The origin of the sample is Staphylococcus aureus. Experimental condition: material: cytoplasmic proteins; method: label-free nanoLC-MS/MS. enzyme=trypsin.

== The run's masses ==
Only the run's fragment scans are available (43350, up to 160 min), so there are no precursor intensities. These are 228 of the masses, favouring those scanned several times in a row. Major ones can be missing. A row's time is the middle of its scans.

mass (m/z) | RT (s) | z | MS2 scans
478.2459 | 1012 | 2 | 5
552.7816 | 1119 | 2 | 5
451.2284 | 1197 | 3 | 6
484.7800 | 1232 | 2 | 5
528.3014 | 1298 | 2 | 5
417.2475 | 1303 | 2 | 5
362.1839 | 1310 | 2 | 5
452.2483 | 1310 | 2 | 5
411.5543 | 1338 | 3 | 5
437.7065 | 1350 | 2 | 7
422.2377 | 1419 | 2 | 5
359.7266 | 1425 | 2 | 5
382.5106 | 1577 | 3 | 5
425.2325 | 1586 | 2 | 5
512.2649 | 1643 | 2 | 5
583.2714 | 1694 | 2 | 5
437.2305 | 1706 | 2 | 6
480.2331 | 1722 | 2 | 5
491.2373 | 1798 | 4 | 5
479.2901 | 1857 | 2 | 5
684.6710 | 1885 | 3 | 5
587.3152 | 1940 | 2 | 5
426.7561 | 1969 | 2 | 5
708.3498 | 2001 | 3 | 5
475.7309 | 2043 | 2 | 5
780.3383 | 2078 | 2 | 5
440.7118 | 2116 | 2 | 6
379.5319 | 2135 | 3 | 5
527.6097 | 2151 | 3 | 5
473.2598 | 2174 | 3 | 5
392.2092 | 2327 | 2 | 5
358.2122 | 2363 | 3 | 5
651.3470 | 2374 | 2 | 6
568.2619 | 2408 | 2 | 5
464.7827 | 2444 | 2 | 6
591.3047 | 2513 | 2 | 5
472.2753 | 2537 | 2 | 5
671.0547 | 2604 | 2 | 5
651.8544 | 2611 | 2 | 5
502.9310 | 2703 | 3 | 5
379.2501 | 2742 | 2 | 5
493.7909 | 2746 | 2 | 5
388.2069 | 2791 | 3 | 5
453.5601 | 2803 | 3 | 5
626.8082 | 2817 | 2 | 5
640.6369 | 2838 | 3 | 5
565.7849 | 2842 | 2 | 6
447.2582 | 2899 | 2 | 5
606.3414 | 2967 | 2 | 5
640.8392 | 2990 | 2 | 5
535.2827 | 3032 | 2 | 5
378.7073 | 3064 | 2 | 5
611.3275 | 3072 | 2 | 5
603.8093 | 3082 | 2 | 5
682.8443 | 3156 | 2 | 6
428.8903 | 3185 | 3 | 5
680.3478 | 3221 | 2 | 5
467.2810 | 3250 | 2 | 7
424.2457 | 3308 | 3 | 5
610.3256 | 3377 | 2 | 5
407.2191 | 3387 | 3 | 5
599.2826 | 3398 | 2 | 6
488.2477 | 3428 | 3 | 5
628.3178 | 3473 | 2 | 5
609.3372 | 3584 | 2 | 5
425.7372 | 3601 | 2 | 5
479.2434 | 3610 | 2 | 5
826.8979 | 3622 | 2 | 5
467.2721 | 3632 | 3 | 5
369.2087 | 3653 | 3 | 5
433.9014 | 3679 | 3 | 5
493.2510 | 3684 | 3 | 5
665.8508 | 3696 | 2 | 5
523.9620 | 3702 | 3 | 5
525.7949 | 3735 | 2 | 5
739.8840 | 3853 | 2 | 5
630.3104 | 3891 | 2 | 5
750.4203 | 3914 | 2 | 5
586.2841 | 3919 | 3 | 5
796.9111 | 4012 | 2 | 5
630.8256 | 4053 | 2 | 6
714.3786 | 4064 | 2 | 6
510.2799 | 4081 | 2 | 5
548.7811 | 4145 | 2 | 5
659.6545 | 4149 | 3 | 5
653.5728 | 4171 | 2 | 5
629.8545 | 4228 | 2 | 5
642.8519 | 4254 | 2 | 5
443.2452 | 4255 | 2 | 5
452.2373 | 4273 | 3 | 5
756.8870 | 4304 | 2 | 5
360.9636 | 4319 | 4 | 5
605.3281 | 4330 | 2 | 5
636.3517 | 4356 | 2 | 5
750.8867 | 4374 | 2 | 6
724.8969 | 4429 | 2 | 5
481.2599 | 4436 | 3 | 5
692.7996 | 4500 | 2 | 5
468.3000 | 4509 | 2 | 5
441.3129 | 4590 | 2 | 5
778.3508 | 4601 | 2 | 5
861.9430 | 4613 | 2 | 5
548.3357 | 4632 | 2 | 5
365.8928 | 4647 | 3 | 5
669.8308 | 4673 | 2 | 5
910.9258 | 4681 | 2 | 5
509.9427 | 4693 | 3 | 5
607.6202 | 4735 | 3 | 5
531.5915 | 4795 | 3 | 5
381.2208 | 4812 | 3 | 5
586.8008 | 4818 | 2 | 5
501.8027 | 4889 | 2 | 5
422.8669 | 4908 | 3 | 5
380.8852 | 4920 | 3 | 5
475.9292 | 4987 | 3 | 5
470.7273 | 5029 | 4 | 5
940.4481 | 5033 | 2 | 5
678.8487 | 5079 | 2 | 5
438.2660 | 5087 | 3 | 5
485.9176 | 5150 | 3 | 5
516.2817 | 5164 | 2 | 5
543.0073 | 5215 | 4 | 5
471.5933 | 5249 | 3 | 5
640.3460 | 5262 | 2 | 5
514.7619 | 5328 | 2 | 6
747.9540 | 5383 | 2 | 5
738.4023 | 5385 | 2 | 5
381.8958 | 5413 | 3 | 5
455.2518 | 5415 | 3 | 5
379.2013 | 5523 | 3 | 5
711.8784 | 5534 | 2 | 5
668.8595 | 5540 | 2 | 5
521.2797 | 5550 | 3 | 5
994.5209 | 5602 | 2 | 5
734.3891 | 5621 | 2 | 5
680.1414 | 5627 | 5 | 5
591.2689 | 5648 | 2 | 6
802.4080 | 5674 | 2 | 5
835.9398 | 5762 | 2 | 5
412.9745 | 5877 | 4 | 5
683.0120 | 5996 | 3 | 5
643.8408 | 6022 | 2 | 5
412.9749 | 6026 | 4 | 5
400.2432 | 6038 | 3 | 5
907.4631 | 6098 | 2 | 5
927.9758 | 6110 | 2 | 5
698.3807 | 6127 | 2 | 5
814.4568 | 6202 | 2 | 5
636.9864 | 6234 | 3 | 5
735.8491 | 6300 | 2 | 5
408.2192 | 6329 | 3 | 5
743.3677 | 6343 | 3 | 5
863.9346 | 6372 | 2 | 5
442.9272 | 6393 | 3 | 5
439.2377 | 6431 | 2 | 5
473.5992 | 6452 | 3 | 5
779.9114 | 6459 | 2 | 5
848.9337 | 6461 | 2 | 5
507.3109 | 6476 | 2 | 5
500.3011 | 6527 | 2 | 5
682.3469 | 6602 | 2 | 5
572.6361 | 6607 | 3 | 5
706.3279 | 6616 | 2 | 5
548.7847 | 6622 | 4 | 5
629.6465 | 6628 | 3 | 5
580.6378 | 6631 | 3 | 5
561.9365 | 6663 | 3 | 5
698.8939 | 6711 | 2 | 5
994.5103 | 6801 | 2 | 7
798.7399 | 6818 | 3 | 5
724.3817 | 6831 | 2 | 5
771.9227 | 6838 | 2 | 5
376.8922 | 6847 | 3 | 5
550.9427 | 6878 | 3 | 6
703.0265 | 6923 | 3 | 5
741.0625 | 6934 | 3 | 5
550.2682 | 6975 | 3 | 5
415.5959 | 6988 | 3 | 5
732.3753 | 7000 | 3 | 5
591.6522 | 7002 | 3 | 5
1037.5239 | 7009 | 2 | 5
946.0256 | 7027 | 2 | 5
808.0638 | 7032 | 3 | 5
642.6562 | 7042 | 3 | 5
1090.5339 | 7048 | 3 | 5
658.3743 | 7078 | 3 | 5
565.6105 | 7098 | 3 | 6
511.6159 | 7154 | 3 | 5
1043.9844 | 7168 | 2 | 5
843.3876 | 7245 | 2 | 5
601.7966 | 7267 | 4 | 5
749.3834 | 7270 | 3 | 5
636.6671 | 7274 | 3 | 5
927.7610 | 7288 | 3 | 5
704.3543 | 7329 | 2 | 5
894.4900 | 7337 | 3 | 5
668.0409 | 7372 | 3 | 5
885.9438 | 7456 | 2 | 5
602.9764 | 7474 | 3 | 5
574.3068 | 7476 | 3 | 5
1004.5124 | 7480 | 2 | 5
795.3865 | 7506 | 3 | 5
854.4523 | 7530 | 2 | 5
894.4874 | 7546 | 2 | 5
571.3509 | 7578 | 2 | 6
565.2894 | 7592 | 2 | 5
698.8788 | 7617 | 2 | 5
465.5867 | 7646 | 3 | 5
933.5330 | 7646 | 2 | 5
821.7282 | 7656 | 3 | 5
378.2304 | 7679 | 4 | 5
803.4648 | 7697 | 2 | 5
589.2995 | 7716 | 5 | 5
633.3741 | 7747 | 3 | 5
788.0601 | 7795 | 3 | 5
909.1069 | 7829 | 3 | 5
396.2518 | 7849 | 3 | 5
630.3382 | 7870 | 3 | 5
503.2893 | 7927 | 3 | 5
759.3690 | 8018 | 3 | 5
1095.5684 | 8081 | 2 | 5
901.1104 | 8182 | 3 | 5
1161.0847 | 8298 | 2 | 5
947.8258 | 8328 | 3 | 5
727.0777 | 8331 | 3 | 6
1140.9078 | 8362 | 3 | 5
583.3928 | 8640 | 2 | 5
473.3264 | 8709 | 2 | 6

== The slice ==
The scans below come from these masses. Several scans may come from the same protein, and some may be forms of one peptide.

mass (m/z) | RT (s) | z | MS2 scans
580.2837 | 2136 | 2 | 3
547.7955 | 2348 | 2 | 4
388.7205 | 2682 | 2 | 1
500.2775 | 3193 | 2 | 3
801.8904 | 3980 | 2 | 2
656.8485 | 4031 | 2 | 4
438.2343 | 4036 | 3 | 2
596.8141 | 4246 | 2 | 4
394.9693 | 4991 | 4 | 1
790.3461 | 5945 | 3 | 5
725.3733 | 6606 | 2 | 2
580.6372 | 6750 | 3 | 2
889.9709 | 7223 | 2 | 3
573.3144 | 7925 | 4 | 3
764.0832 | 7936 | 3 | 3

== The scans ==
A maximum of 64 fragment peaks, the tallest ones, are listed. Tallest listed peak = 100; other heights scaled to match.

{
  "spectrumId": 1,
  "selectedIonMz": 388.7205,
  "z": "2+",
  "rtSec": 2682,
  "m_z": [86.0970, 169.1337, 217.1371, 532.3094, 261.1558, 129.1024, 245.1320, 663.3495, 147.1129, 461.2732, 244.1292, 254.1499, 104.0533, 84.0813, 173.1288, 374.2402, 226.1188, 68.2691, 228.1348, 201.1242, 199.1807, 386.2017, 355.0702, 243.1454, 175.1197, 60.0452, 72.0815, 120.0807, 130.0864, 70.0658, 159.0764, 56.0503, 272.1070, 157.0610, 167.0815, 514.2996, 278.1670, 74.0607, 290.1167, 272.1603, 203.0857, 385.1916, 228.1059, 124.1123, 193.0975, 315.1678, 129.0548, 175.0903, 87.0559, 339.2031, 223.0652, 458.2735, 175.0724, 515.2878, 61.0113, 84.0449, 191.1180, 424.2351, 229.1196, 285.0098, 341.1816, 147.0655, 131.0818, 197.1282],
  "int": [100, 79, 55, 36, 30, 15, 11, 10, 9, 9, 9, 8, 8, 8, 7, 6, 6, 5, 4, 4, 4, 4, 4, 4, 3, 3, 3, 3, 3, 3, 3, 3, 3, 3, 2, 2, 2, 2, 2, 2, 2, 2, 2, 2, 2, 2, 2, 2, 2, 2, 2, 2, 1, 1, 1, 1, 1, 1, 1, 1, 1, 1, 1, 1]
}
Ions assigned: 147.1129 y1 +K | 261.1558 y2 +N | 374.2402 y3 +I | 461.2732 y4 +S | 532.3094 y5 +A | 663.3495 y6 +M | 245.1320 b2 +LM | 129.1024 y1-18 | 130.0864 y1-17 | 243.1454 y2-18 | 244.1292 y2-17 | 514.2996 y5-18 | 515.2878 y5-17 | 385.1916 b4-18 | 217.1371 a2 | 131.0818 internal AS-28 | 159.0764 internal AS | 173.1288 internal SI-28 | 175.0903 internal MA-28 | 201.1242 internal SI | 203.0857 internal MA | 228.1348 internal IN | 254.1499 internal ASI-18 | 272.1070 internal MAS-18 | 272.1603 internal ASI | 290.1167 internal MAS | 315.1678 internal SIN | 386.2017 internal ASIN | 60.0452 immonium S | 84.0813 immonium K-17 | 86.0970 immonium L/I | 87.0559 immonium N | 104.0533 immonium M
Plausible peptides:
- LMASINK (confidence 99%)
Source protein: Pyruvate oxidase (EQ90_03115, A0A2C9TPE6)

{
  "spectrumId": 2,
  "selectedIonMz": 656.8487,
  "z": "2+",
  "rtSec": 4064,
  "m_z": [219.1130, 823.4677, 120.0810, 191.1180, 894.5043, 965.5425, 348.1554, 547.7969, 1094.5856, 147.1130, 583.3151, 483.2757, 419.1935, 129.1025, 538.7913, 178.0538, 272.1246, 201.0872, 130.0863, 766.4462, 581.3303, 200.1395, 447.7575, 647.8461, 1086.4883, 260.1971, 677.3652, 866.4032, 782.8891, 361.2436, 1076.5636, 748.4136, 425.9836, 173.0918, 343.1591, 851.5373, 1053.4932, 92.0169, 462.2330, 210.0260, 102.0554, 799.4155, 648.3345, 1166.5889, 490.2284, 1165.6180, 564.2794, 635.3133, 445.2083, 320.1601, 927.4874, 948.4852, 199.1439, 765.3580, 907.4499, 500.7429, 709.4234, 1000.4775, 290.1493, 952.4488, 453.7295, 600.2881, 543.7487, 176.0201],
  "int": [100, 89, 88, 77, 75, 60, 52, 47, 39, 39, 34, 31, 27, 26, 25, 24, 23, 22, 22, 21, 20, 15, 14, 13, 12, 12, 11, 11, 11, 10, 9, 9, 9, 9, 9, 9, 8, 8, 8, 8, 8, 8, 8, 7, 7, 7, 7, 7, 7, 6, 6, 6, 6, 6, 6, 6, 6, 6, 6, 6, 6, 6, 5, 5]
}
Ions assigned: 147.1130 y1 +K | 260.1971 y2 +I | 361.2436 y3 +T | 581.3303 y5 +GY | 709.4234 y6 +K | 766.4462 y7 +G | 823.4677 y8 +G | 894.5043 y9 +A | 447.7575 y9^2 | 965.5425 y10 +A | 483.2757 y10^2 | 1094.5856 y11 +E | 547.7969 y11^2 | 1165.6180 y12 +A | 583.3151 y12^2 | 219.1130 b2 +FA | 348.1554 b3 +E | 419.1935 b4 +A | 490.2284 b5 +A | 952.4488 b10 | 1053.4932 b11 +T | 1166.5889 b12 +I | 129.1025 y1-18 | 130.0863 y1-17 | 538.7913 y11-18^2 | 191.1180 a2 | 320.1601 a3 | 462.2330 a5 | 647.8461 parent-18^2 | 648.3345 parent-17^2 | 173.0918 internal AE-28 | 201.0872 internal AE | 272.1246 internal AEA | 343.1591 internal AEAA | 102.0554 immonium E | 120.0810 immonium F
Plausible peptides:
- FAEAAGGKGYTIK (confidence 99%)
Source protein: Pyruvate oxidase (EQ90_03115, A0A2C9TPE6)

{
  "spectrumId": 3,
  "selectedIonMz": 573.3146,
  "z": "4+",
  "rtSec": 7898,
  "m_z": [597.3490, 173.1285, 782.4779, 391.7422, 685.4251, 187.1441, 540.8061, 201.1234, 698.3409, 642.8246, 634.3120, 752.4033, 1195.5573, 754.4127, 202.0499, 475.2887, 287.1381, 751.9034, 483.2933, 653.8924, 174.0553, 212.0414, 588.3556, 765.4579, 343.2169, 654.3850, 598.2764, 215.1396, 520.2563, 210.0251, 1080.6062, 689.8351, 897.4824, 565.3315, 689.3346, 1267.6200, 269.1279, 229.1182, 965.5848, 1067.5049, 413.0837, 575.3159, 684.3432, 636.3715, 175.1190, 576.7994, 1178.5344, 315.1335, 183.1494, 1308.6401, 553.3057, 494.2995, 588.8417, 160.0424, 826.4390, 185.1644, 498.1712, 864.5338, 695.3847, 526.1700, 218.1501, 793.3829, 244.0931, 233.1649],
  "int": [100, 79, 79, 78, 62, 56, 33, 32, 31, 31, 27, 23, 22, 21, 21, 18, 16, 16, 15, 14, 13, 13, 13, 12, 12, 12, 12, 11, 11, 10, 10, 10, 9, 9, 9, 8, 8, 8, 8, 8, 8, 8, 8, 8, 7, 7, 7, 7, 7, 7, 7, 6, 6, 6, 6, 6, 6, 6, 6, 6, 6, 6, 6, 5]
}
Ions assigned: 218.1501 y2 +AK | 475.2887 y5 +SVA | 685.4251 y7 +PI | 343.2169 y7^2 | 782.4779 y8 +P | 391.7422 y8^2 | 201.1234 b2 +SI | 520.2563 b9^2 | 576.7994 b10^2 +L | 1267.6200 b11 +D | 634.3120 b11^2 | 698.3409 b12^2 +Q | 765.4579 y8-17 | 793.3829 b7-18 | 689.3346 b12-18^2 | 689.8351 b12-17^2 | 173.1285 a2 | 187.1441 internal IT-28 | 215.1396 internal IT | 229.1182 internal LD | 244.0931 internal DQ | 494.2995 internal PPISV | 565.3315 internal PPISVA
Plausible peptides:
- SITEDKHLDLDQIPPISVAAK (confidence 90%)
Source protein: Pyruvate oxidase (EQ90_03115, A0A2C9TPE6)

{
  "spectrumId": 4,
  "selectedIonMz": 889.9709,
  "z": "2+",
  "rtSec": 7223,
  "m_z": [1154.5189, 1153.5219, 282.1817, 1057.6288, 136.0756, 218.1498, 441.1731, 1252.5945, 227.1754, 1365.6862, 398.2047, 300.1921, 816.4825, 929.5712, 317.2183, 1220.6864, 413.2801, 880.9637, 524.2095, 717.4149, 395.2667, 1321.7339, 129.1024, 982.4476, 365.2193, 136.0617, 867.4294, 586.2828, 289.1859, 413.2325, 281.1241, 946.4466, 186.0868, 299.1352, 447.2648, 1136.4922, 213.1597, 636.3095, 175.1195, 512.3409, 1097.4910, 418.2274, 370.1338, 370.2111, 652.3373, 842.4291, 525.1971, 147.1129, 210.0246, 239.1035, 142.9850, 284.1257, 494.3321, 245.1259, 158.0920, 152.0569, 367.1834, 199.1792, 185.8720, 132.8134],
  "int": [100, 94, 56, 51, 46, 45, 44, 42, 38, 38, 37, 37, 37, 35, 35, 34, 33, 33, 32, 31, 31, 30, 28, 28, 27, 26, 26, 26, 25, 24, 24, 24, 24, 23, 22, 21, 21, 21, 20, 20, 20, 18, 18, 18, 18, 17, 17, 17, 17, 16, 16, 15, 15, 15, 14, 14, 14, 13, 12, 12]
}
Ions assigned: 147.1129 y1 +K | 218.1498 y2 +A | 317.2183 y3 +V | 717.4149 y7 | 816.4825 y8 +V | 929.5712 y9 +L | 1057.6288 y10 +Q | 1220.6864 y11 +Y | 1321.7339 y12 +T | 186.0868 b2 +QG | 129.1024 y1-18 | 300.1921 y3-17 | 413.2801 y4-17 | 370.1338 b4-17 | 441.1731 b5-17 | 158.0920 a2 | 245.1259 a3 | 880.9637 parent-18^2 | 136.0756 immonium Y
Plausible peptides:
- QGSNATYQLVSEAIVAK (confidence 99%)
Source protein: Zinc-type alcohol dehydrogenase-like protein (SAMEA4552975_02235, A0AAN1ZRB7)

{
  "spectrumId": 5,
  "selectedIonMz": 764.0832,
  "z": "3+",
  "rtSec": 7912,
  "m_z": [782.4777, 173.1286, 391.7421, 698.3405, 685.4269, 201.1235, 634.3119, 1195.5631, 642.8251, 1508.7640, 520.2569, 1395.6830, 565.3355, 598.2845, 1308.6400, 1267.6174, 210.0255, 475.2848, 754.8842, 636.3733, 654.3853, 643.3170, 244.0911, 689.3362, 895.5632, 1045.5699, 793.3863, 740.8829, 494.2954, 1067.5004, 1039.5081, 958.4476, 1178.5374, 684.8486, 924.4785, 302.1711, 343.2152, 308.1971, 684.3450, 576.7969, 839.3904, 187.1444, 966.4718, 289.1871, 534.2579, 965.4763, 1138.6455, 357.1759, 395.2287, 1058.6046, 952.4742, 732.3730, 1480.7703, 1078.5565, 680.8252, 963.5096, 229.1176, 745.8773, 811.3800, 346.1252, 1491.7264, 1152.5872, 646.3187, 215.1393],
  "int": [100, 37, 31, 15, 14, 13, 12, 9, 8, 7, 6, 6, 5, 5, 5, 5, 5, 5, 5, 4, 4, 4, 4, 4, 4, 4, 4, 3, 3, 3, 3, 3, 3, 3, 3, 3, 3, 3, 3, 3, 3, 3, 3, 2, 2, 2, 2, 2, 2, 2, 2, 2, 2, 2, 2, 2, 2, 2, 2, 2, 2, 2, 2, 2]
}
Same neutral mass as scan 3, at another charge and at about the same time. Recurring here: scan 3's b11, b11^2, b12^2, y5, y7, y7^2, y8 and y8^2.
Ions assigned: 289.1871 y3 +AAK | 475.2848 y5 +SV | 685.4269 y7 +PI | 343.2152 y7^2 | 782.4777 y8 +P | 391.7421 y8^2 | 895.5632 y9 +I | 1138.6455 y11 +DQ | 1045.5699 y19^2 | 201.1235 b2 +SI | 302.1711 b3 +T | 924.4785 b8 | 1039.5081 b9 +D | 520.2569 b9^2 | 1152.5872 b10 +L | 576.7969 b10^2 | 1267.6174 b11 +D | 634.3119 b11^2 | 1395.6830 b12 +Q | 698.3405 b12^2 | 1508.7640 b13 +I | 754.8842 b13^2 | 793.3863 b7-18 | 689.3362 b12-18^2 | 1491.7264 b13-17 | 745.8773 b13-18^2 | 173.1286 a2 | 1480.7703 a13 | 187.1444 internal IT-28 | 215.1393 internal IT | 229.1176 internal LD | 244.0911 internal DQ | 308.1971 internal IPP | 346.1252 internal TED | 357.1759 internal LDQ | 395.2287 internal PPIS | 494.2954 internal PPISV | 565.3355 internal PPISVA
Plausible peptides:
- SITEDKHLDLDQIPPISVAAK (confidence 99%)
Source protein: Pyruvate oxidase (EQ90_03115, A0A2C9TPE6)

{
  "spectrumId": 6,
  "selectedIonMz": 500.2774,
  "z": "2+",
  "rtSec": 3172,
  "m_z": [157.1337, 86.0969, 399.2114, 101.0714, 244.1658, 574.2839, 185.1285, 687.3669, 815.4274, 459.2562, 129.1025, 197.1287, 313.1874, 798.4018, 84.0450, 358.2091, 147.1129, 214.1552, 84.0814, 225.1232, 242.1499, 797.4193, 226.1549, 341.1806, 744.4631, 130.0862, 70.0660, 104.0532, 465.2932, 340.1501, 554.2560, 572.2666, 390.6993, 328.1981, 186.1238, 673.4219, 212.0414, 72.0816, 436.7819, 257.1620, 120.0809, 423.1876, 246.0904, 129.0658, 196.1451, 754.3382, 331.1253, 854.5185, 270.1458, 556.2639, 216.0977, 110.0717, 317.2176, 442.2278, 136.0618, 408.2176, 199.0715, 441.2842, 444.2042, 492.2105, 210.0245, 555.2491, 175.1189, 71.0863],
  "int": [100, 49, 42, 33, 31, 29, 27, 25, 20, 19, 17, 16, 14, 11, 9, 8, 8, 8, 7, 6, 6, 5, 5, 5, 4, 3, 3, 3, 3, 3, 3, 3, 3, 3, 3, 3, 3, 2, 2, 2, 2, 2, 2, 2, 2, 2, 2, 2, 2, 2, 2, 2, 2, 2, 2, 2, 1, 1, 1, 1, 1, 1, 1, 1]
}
Ions assigned: 147.1129 y1 +K | 244.1658 y2 +P | 358.2091 y3 +N | 459.2562 y4 +T | 574.2839 y5 +D | 687.3669 y6 +I | 815.4274 y7 +Q | 408.2176 y7^2 | 185.1285 b2 +AI | 313.1874 b3 +Q | 129.1025 y1-18 | 130.0862 y1-17 | 226.1549 y2-18 | 341.1806 y3-17 | 442.2278 y4-17 | 797.4193 y7-18 | 798.4018 y7-17 | 399.2114 y7-18^2 | 157.1337 a2 | 214.1552 internal IQ-28 | 216.0977 internal TN | 242.1499 internal IQ | 331.1253 internal DTN | 70.0660 immonium P | 84.0450 immonium Q-17 | 84.0814 immonium K-17 | 86.0969 immonium L/I | 101.0714 immonium Q
Plausible peptides:
- AIQIDTNPK (confidence 99%)
Source protein: Pyruvate oxidase (EQ90_03115, A0A2C9TPE6)

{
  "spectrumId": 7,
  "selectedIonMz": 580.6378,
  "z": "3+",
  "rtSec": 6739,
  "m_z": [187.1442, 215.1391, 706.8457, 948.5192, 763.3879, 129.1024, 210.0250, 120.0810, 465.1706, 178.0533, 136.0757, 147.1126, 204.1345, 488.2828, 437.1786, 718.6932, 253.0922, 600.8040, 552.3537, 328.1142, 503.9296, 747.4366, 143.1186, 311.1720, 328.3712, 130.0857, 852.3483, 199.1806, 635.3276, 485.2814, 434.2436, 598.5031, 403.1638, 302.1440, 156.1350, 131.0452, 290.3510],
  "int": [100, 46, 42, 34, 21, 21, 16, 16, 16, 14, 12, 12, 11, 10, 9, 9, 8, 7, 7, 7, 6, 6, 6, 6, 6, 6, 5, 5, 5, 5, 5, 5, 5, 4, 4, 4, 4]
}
Ions assigned: 147.1126 y1 +K | 204.1345 y2 +G | 488.2828 y5 +GNL | 948.5192 y9 | 600.8040 y11^2 +DH | 706.8457 y13^2 +PD | 763.3879 y14^2 +L | 215.1391 b2 +TI | 129.1024 y1-18 | 130.0857 y1-17 | 187.1442 a2 | 253.0922 internal DH | 328.1142 internal PDD | 465.1706 internal PDDH | 136.0757 immonium Y
Plausible peptides:
- TILPDDHPYSIGNLGK (confidence 90%)
Source protein: Pyruvate oxidase (EQ90_03115, A0A2C9TPE6)

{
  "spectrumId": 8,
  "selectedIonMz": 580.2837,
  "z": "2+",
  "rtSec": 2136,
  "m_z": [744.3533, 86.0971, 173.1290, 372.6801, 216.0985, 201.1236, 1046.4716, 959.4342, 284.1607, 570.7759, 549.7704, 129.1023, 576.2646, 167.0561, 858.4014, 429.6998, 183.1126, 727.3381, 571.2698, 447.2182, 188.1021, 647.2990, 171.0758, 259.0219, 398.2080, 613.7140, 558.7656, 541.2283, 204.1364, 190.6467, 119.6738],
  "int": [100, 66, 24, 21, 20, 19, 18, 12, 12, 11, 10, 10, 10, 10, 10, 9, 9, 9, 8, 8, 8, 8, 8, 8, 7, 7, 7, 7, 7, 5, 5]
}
Ions assigned: 204.1364 y2 +GK | 447.2182 y4 +NE | 576.2646 y5 +E | 647.2990 y6 +A | 744.3533 y7 +P | 372.6801 y7^2 | 858.4014 y8 +N | 429.6998 y8^2 | 959.4342 y9 +T | 1046.4716 y10 +S | 201.1236 b2 +IS | 129.1023 y1-18 | 727.3381 y7-17 | 183.1126 b2-18 | 284.1607 b3-18 | 398.2080 b4-18 | 173.1290 a2 | 571.2698 parent-18^2 | 188.1021 internal TN-28 | 216.0985 internal TN | 541.2283 internal PAENE | 86.0971 immonium L/I
Plausible peptides:
- ISTNPAENEGK (confidence 99%)
Source protein: Zinc-type alcohol dehydrogenase-like protein (SAMEA4552975_02235, A0AAN1ZRB7)

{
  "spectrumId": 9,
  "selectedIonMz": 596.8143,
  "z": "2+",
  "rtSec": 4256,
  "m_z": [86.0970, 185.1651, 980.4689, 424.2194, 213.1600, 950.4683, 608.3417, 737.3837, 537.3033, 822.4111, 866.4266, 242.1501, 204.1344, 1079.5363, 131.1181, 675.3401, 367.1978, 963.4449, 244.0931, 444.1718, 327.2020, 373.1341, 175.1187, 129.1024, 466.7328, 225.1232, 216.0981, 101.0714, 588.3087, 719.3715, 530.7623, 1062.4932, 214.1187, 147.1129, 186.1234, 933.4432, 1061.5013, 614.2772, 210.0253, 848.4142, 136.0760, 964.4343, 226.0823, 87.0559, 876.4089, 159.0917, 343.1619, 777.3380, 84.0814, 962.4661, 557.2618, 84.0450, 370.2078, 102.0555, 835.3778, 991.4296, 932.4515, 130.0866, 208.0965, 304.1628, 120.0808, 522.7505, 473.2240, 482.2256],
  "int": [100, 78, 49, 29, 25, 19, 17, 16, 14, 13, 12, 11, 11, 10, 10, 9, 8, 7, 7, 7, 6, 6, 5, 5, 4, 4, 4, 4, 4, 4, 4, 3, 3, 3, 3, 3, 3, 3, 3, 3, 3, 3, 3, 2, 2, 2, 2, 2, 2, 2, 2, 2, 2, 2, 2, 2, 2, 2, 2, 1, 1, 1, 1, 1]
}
Ions assigned: 147.1129 y1 +K | 204.1344 y2 +G | 367.1978 y3 +Y | 424.2194 y4 +G | 537.3033 y5 +L | 608.3417 y6 +A | 737.3837 y7 +E | 866.4266 y8 +E | 980.4689 y9 +N | 1079.5363 y10 +V | 213.1600 b2 +IV | 327.2020 b3 +N | 129.1024 y1-18 | 130.0866 y1-17 | 186.1234 y2-18 | 719.3715 y7-18 | 848.4142 y8-18 | 962.4661 y9-18 | 963.4449 y9-17 | 482.2256 y9-17^2 | 185.1651 a2 | 214.1187 internal VN | 216.0981 internal NE-28 | 226.0823 internal NE-18 | 242.1501 internal ALG | 244.0931 internal NE | 343.1619 internal VNE | 373.1341 internal NEE | 444.1718 internal NEEA | 84.0450 immonium E-18 | 84.0814 immonium K-17 | 86.0970 immonium L/I | 87.0559 immonium N | 102.0555 immonium E | 136.0760 immonium Y
Plausible peptides:
- IVNEEALGYGK (confidence 99%)
Source protein: Pyruvate oxidase (EQ90_03115, A0A2C9TPE6)

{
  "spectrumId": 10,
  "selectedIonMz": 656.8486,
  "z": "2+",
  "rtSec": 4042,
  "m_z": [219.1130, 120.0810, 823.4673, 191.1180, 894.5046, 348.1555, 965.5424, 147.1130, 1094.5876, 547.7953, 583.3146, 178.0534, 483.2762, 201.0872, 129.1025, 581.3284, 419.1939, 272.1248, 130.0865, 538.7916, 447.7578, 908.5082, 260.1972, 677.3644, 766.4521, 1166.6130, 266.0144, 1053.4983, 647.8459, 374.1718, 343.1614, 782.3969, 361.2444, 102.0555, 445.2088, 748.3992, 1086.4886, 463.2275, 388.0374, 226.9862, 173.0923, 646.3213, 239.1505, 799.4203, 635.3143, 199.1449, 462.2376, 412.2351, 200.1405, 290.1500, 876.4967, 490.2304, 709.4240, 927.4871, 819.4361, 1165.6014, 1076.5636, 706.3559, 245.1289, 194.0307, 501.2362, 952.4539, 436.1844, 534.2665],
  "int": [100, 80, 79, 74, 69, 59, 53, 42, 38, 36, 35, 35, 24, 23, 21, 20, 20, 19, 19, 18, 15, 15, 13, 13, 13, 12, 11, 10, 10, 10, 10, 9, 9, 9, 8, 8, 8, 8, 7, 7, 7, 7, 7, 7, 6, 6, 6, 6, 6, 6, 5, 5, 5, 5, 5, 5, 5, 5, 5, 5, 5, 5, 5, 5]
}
The same precursor as scan 2 and at about the same time. The peaks in common include that scan's y8, y9, y9^2, y10, y10^2, y11, y11^2 and y12^2.
Ions assigned: 147.1130 y1 +K | 260.1972 y2 +I | 361.2444 y3 +T | 581.3284 y5 +GY | 709.4240 y6 +K | 766.4521 y7 +G | 823.4673 y8 +G | 412.2351 y8^2 | 894.5046 y9 +A | 447.7578 y9^2 | 965.5424 y10 +A | 483.2762 y10^2 | 1094.5876 y11 +E | 547.7953 y11^2 | 583.3146 y12^2 +A | 219.1130 b2 +FA | 348.1555 b3 +E | 419.1939 b4 +A | 490.2304 b5 +A | 952.4539 b10 | 1053.4983 b11 +T | 129.1025 y1-18 | 130.0865 y1-17 | 876.4967 y9-18 | 538.7916 y11-18^2 | 191.1180 a2 | 462.2376 a5 | 647.8459 parent-18^2 | 173.0923 internal AE-28 | 201.0872 internal AE | 272.1248 internal AEA | 343.1614 internal AEAA | 102.0555 immonium E | 120.0810 immonium F
Plausible peptides:
- FAEAAGGKGYTIK (confidence 99%)
Source protein: Pyruvate oxidase (EQ90_03115, A0A2C9TPE6)

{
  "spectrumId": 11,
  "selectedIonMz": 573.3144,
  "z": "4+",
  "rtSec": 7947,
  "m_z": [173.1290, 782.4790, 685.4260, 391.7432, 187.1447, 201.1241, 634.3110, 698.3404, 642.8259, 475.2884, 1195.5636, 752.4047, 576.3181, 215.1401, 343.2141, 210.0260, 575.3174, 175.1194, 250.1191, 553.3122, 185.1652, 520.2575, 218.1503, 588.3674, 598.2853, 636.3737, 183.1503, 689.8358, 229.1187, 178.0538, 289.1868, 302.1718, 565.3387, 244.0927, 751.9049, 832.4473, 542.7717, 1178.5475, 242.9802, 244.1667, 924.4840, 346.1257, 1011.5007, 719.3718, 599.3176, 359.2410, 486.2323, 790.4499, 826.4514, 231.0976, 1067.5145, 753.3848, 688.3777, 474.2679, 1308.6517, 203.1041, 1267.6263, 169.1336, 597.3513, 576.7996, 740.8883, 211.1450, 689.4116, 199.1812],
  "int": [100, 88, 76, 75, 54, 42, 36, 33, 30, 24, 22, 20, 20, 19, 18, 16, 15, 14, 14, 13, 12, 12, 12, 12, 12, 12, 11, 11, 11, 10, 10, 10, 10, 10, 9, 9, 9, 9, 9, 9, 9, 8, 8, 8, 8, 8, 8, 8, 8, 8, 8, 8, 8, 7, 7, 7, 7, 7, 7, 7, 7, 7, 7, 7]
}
The same neutral mass as scan 5, at another charge. Recurring here: that scan's b11^2, b12^2, y3, y5, y7, y7^2, y8 and y8^2.
Ions assigned: 218.1503 y2 +AK | 289.1868 y3 +A | 475.2884 y5 +SV | 588.3674 y6 +I | 685.4260 y7 +P | 343.2141 y7^2 | 782.4790 y8 +P | 391.7432 y8^2 | 201.1241 b2 +SI | 302.1718 b3 +T | 924.4840 b8 | 520.2575 b9^2 +D | 576.7996 b10^2 +L | 1267.6263 b11 +D | 634.3110 b11^2 | 698.3404 b12^2 +Q | 689.8358 b12-17^2 | 173.1290 a2 | 183.1503 internal IP-28 | 187.1447 internal IT-28 | 203.1041 internal TE-28 | 211.1450 internal IP | 215.1401 internal IT | 229.1187 internal LD | 231.0976 internal TE | 244.0927 internal DQ | 346.1257 internal TED | 565.3387 internal PPISVA
Plausible peptides:
- SITEDKHLDLDQIPPISVAAK (confidence 99%)
Source protein: Pyruvate oxidase (EQ90_03115, A0A2C9TPE6)

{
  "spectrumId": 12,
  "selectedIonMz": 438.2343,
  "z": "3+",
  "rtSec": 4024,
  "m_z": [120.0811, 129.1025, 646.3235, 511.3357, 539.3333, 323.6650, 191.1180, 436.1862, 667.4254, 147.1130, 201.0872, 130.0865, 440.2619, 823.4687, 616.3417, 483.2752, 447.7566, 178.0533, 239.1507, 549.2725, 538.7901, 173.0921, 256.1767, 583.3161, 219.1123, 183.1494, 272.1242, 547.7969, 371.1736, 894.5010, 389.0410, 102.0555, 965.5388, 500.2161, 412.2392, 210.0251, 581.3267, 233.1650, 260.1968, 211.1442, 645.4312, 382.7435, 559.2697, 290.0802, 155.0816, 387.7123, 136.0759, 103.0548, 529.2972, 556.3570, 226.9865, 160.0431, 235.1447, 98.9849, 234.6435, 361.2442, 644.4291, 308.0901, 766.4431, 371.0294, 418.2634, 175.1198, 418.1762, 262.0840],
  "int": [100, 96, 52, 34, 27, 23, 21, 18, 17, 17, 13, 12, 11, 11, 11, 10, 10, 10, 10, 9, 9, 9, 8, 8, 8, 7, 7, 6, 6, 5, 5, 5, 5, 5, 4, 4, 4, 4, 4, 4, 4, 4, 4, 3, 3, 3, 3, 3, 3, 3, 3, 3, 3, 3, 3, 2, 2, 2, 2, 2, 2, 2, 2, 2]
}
Same neutral mass as scan 10, at another charge and at about the same time. Shared peaks include that scan's y8, y8^2, y9, y9^2, y10, y10^2, y11^2 and y12^2.
Ions assigned: 147.1130 y1 +K | 260.1968 y2 +I | 361.2442 y3 +T | 581.3267 y5 +GY | 766.4431 y7 +GK | 823.4687 y8 +G | 412.2392 y8^2 | 894.5010 y9 +A | 447.7566 y9^2 | 965.5388 y10 +A | 483.2752 y10^2 | 547.7969 y11^2 +E | 583.3161 y12^2 +A | 219.1123 b2 +FA | 129.1025 y1-18 | 130.0865 y1-17 | 538.7901 y11-18^2 | 191.1180 a2 | 272.1242 internal AEA | 102.0555 immonium E | 120.0811 immonium F | 136.0759 immonium Y
Plausible peptides:
- FAEAAGGKGYTIK (confidence 99%)
Source protein: Pyruvate oxidase (EQ90_03115, A0A2C9TPE6)
Another precursor seems to contribute: VRPSVKPIC(cam)EK (3+), giving 256.1767 b2 | 436.1862 y3 | 440.2619 b4 | 539.3333 b5 | 549.2725 y4 | 646.3235 y5 | 667.4254 b6

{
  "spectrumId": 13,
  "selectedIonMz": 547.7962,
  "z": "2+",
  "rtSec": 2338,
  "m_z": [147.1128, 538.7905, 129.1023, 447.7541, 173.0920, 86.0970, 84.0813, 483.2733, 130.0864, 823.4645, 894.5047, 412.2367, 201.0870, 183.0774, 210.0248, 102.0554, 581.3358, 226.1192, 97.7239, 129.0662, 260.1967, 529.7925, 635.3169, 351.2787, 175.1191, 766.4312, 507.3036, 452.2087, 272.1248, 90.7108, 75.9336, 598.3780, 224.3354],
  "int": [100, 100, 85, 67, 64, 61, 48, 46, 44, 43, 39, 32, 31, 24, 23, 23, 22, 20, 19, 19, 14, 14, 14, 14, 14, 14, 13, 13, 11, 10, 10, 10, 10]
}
Compared with scan 12, the neutral mass is about 218.10 Da lighter. Shared peaks include that scan's y1, y2, y5, y8, y8^2, y9, y9^2 and y10^2.
Ions assigned: 147.1128 y1 +K | 260.1967 y2 +I | 581.3358 y5 +GYT | 823.4645 y8 +GGK | 412.2367 y8^2 | 894.5047 y9 +A | 447.7541 y9^2 | 483.2733 y10^2 +A | 201.0870 b2 +EA | 272.1248 b3 +A | 129.1023 y1-18 | 130.0864 y1-17 | 183.0774 b2-18 | 102.0554 a1 | 173.0920 a2 | 538.7905 parent-18^2 | 129.0662 internal AG | 84.0813 immonium K-17 | 86.0970 immonium L/I
Plausible peptides:
- EAAGGKGYTIK (confidence 99%)
Source protein: Pyruvate oxidase (EQ90_03115, A0A2C9TPE6)

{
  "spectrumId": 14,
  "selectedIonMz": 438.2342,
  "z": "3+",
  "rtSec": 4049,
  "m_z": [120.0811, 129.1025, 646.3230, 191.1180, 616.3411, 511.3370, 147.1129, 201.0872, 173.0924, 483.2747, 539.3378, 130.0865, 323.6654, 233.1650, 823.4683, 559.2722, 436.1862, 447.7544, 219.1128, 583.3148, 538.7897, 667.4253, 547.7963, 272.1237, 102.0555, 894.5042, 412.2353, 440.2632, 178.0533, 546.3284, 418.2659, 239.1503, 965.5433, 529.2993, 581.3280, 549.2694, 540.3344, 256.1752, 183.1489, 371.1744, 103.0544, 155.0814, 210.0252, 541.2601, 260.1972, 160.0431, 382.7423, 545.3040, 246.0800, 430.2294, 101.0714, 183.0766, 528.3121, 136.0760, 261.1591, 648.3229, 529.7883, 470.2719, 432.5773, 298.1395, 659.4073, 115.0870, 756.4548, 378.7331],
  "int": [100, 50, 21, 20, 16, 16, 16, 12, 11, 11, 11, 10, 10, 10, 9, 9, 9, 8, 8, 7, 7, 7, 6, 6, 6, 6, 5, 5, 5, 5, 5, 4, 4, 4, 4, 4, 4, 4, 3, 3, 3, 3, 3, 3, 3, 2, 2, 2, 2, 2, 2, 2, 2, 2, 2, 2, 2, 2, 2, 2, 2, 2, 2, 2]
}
The same precursor as scan 12 and at about the same time. The peaks in common include scan 12's y8, y8^2, y9, y9^2, y10, y10^2, y11^2 and y12^2.
Ions assigned: 147.1129 y1 +K | 260.1972 y2 +I | 581.3280 y5 +GYT | 823.4683 y8 +GGK | 412.2353 y8^2 | 894.5042 y9 +A | 447.7544 y9^2 | 965.5433 y10 +A | 483.2747 y10^2 | 547.7963 y11^2 +E | 583.3148 y12^2 +A | 219.1128 b2 +FA | 129.1025 y1-18 | 130.0865 y1-17 | 538.7897 y11-18^2 | 191.1180 a2 | 173.0924 internal AE-28 | 183.0766 internal AE-18 | 201.0872 internal AE | 272.1237 internal AEA | 102.0555 immonium E | 120.0811 immonium F | 136.0760 immonium Y
Plausible peptides:
- FAEAAGGKGYTIK (confidence 98%)
Source protein: Pyruvate oxidase (EQ90_03115, A0A2C9TPE6)
Another precursor seems to contribute: VRPSVKPIC(cam)EK (3+), giving 256.1752 b2 | 436.1862 y3 | 440.2632 b4 | 549.2694 y4 | 646.3230 y5 | 667.4253 b6

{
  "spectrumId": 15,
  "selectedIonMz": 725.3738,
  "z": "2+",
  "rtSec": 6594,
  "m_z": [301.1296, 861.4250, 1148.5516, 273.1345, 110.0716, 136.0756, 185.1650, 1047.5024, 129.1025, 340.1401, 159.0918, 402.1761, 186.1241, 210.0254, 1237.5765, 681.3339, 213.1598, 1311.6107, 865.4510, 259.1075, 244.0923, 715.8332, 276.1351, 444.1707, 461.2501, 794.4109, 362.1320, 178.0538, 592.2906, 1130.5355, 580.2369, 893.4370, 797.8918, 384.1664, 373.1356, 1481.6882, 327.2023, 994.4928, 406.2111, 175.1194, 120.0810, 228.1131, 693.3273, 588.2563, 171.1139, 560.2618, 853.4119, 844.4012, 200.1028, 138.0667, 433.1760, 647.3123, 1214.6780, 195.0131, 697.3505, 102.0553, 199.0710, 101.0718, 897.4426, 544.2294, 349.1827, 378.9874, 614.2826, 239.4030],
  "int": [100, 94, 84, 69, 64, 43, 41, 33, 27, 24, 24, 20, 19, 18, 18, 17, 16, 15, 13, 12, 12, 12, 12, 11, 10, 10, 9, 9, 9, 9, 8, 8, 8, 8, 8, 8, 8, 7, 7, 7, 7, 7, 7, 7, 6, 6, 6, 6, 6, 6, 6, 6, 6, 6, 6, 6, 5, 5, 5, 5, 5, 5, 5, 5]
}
Against scan 9, the neutral mass is about 257.12 Da heavier. Shared peaks include that scan's b2 and b3. Shifted by that mass: that scan's y2 to 461.2501 (y4 here), y4 to 681.3339 (y6 here), y5 to 794.4109 (y7 here), y6 to 865.4510 (y8 here), y7 to 994.4928 (y9 here).
Ions assigned: 276.1351 y2 +WA | 461.2501 y4 +GK | 681.3339 y6 +GY | 794.4109 y7 +L | 865.4510 y8 +A | 994.4928 y9 +E | 1237.5765 y11 +NE | 213.1598 b2 +IV | 327.2023 b3 +N | 185.1650 a2 | 373.1356 internal NEE | 444.1707 internal NEEA | 102.0553 immonium E | 136.0756 immonium Y | 159.0918 immonium W
Plausible peptides:
- IVNEEALGYGKWA (confidence 98%)
Source protein: Pyruvate oxidase (EQ90_03115, A0A2C9TPE6)

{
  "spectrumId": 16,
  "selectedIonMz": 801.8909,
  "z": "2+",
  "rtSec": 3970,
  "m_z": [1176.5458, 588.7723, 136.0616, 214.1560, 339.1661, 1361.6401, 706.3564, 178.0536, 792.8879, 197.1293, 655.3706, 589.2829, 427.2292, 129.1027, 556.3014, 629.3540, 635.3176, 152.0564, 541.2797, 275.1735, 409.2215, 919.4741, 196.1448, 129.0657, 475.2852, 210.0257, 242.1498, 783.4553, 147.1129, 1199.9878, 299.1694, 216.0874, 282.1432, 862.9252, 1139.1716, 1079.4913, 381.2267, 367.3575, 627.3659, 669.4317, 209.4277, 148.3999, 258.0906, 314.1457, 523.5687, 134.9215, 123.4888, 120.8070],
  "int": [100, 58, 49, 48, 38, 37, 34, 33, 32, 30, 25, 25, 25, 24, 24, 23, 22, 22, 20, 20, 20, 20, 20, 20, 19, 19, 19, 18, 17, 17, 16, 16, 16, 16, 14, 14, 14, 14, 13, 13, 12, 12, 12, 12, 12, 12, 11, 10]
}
Ions assigned: 147.1129 y1 +K | 275.1735 y2 +Q | 475.2852 y4 +TV | 635.3176 y5 +C(cam) | 706.3564 y6 +A | 919.4741 y8 +NV | 1079.4913 y9 +C(cam) | 1176.5458 y10 +P | 588.7723 y10^2 | 1361.6401 y13 +GGA | 242.1498 b2 +QI | 299.1694 b3 +G | 427.2292 b5 +GA | 129.1027 y1-18 | 282.1432 b3-17 | 339.1661 b4-17 | 409.2215 b5-18 | 214.1560 a2 | 792.8879 parent-18^2 | 129.0657 internal GA | 258.0906 internal PC(cam)
Plausible peptides:
- QIGGAPC(cam)NVAC(cam)TVQK (confidence 99%)
Source protein: Fructokinase (TMSFP482_19250, A0A5S9C4R2)

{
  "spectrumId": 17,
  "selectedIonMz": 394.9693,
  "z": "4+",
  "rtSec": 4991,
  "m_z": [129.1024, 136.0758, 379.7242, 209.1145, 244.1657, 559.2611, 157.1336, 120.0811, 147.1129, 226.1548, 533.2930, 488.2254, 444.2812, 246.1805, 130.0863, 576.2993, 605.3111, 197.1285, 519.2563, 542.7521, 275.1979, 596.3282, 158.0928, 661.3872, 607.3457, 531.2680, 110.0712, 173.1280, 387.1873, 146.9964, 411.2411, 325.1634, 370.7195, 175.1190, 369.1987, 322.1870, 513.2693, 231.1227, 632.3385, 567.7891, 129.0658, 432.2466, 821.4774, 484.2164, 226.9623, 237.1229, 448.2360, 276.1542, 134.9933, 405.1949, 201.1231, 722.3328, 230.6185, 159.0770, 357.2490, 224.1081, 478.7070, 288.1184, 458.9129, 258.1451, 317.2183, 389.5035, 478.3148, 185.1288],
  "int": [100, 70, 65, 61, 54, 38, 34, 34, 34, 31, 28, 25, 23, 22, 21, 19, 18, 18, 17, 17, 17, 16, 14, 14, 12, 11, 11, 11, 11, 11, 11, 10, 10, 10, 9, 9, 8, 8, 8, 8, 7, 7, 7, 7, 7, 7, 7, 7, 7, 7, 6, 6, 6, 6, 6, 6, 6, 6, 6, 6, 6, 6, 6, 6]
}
Ions assigned: 175.1190 y1 +R | 369.1987 y3 +GH | 596.3282 y5 +NI | 821.4774 y7 +PK | 411.2411 y7^2 | 576.2993 y10^2 +DTN | 185.1288 b2 +AI | 158.0928 y1-17 | 567.7891 y10-17^2 | 157.1336 a2 | 110.0712 immonium H
Plausible peptides:
- AIQIDTNPKNIGHR (confidence 90%)
Source protein: Pyruvate oxidase (EQ90_03115, A0A2C9TPE6)

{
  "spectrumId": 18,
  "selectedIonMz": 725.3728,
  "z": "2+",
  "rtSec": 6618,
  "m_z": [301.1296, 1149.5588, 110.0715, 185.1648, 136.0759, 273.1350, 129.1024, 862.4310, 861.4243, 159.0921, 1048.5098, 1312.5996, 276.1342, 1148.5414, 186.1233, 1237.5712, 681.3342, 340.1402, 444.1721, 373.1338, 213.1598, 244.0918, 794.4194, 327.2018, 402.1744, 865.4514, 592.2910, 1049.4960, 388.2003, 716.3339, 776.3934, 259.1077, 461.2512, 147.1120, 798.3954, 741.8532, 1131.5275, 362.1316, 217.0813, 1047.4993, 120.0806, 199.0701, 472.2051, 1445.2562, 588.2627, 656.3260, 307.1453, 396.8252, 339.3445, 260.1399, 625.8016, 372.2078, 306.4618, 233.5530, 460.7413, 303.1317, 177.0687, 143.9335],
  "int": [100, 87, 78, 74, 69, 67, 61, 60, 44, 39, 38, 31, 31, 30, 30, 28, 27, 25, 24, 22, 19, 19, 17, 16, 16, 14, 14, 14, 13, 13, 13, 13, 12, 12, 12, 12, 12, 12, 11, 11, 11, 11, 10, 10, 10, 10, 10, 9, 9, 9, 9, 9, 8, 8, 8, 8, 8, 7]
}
Same precursor as scan 15 and at about the same time. Recurring here: scan 15's b2, b3, y2, y4, y6, y7, y8 and y11.
Ions assigned: 276.1342 y2 +WA | 461.2512 y4 +GK | 681.3342 y6 +GY | 794.4194 y7 +L | 865.4514 y8 +A | 1237.5712 y11 +NEE | 213.1598 b2 +IV | 327.2018 b3 +N | 656.3260 b6 +EEA | 185.1648 a2 | 373.1338 internal NEE | 444.1721 internal NEEA | 472.2051 internal VNEE | 136.0759 immonium Y | 159.0921 immonium W
Plausible peptides:
- IVNEEALGYGKWA (confidence 99%)
Source protein: Pyruvate oxidase (EQ90_03115, A0A2C9TPE6)

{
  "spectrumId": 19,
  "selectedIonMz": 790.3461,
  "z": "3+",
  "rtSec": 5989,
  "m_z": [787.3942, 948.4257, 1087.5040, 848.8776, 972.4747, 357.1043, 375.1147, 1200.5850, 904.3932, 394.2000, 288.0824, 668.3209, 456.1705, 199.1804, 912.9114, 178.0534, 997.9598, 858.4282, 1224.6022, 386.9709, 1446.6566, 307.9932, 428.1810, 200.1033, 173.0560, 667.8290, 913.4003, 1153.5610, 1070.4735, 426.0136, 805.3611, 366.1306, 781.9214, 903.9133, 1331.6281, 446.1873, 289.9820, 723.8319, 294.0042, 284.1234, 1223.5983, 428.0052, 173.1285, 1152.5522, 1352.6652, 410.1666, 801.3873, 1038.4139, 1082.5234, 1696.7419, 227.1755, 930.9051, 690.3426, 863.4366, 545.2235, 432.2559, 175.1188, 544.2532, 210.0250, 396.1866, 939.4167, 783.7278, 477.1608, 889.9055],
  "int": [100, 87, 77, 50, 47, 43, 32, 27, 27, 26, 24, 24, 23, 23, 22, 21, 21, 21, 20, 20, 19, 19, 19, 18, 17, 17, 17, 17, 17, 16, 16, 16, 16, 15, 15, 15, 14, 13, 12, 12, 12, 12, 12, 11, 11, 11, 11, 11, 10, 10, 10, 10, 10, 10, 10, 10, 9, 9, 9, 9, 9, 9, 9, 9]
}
Ions assigned: no ion series assigned
Plausible peptides: none found

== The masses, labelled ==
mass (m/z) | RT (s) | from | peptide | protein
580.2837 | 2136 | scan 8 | ISTNPAENEGK | Zinc-type alcohol dehydrogenase-like protein (A0AAN1ZRB7)
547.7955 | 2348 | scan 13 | EAAGGKGYTIK | Pyruvate oxidase (A0A2C9TPE6)
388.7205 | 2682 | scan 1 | LMASINK | Pyruvate oxidase (A0A2C9TPE6)
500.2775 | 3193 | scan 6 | AIQIDTNPK | Pyruvate oxidase (A0A2C9TPE6)
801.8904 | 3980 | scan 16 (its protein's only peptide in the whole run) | QIGGAPC(cam)NVAC(cam)TVQK | Fructokinase (A0A5S9C4R2) (rests on one peptide)
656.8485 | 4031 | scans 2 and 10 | FAEAAGGKGYTIK | Pyruvate oxidase (A0A2C9TPE6)
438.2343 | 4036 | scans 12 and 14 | FAEAAGGKGYTIK | Pyruvate oxidase (A0A2C9TPE6)
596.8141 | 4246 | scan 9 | IVNEEALGYGK | Pyruvate oxidase (A0A2C9TPE6)
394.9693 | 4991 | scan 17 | AIQIDTNPKNIGHR | Pyruvate oxidase (A0A2C9TPE6)
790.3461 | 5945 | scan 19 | unassigned | -
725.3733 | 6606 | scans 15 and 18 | IVNEEALGYGKWA | Pyruvate oxidase (A0A2C9TPE6)
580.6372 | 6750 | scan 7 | TILPDDHPYSIGNLGK | Pyruvate oxidase (A0A2C9TPE6)
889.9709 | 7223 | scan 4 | QGSNATYQLVSEAIVAK | Zinc-type alcohol dehydrogenase-like protein (A0AAN1ZRB7)
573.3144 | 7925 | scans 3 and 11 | SITEDKHLDLDQIPPISVAAK | Pyruvate oxidase (A0A2C9TPE6)
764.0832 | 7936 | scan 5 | SITEDKHLDLDQIPPISVAAK | Pyruvate oxidase (A0A2C9TPE6)

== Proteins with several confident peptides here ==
- Scans 1, 2, 3, 5, 6, 7, 9, 10, 11, 12, 13, 14, 15, 17 and 18: 9 peptides of Pyruvate oxidase (EQ90_03115, A0A2C9TPE6). These scans cover residues 240-255, 291-304, 365-371, 493-505, 541-553 and 556-576 of its 579 residues.
- Scans 4 and 8: 2 peptides of Zinc-type alcohol dehydrogenase-like protein (SAMEA4552975_02235, A0AAN1ZRB7). These scans cover residues 94-110 and 140-150 of its 335 residues.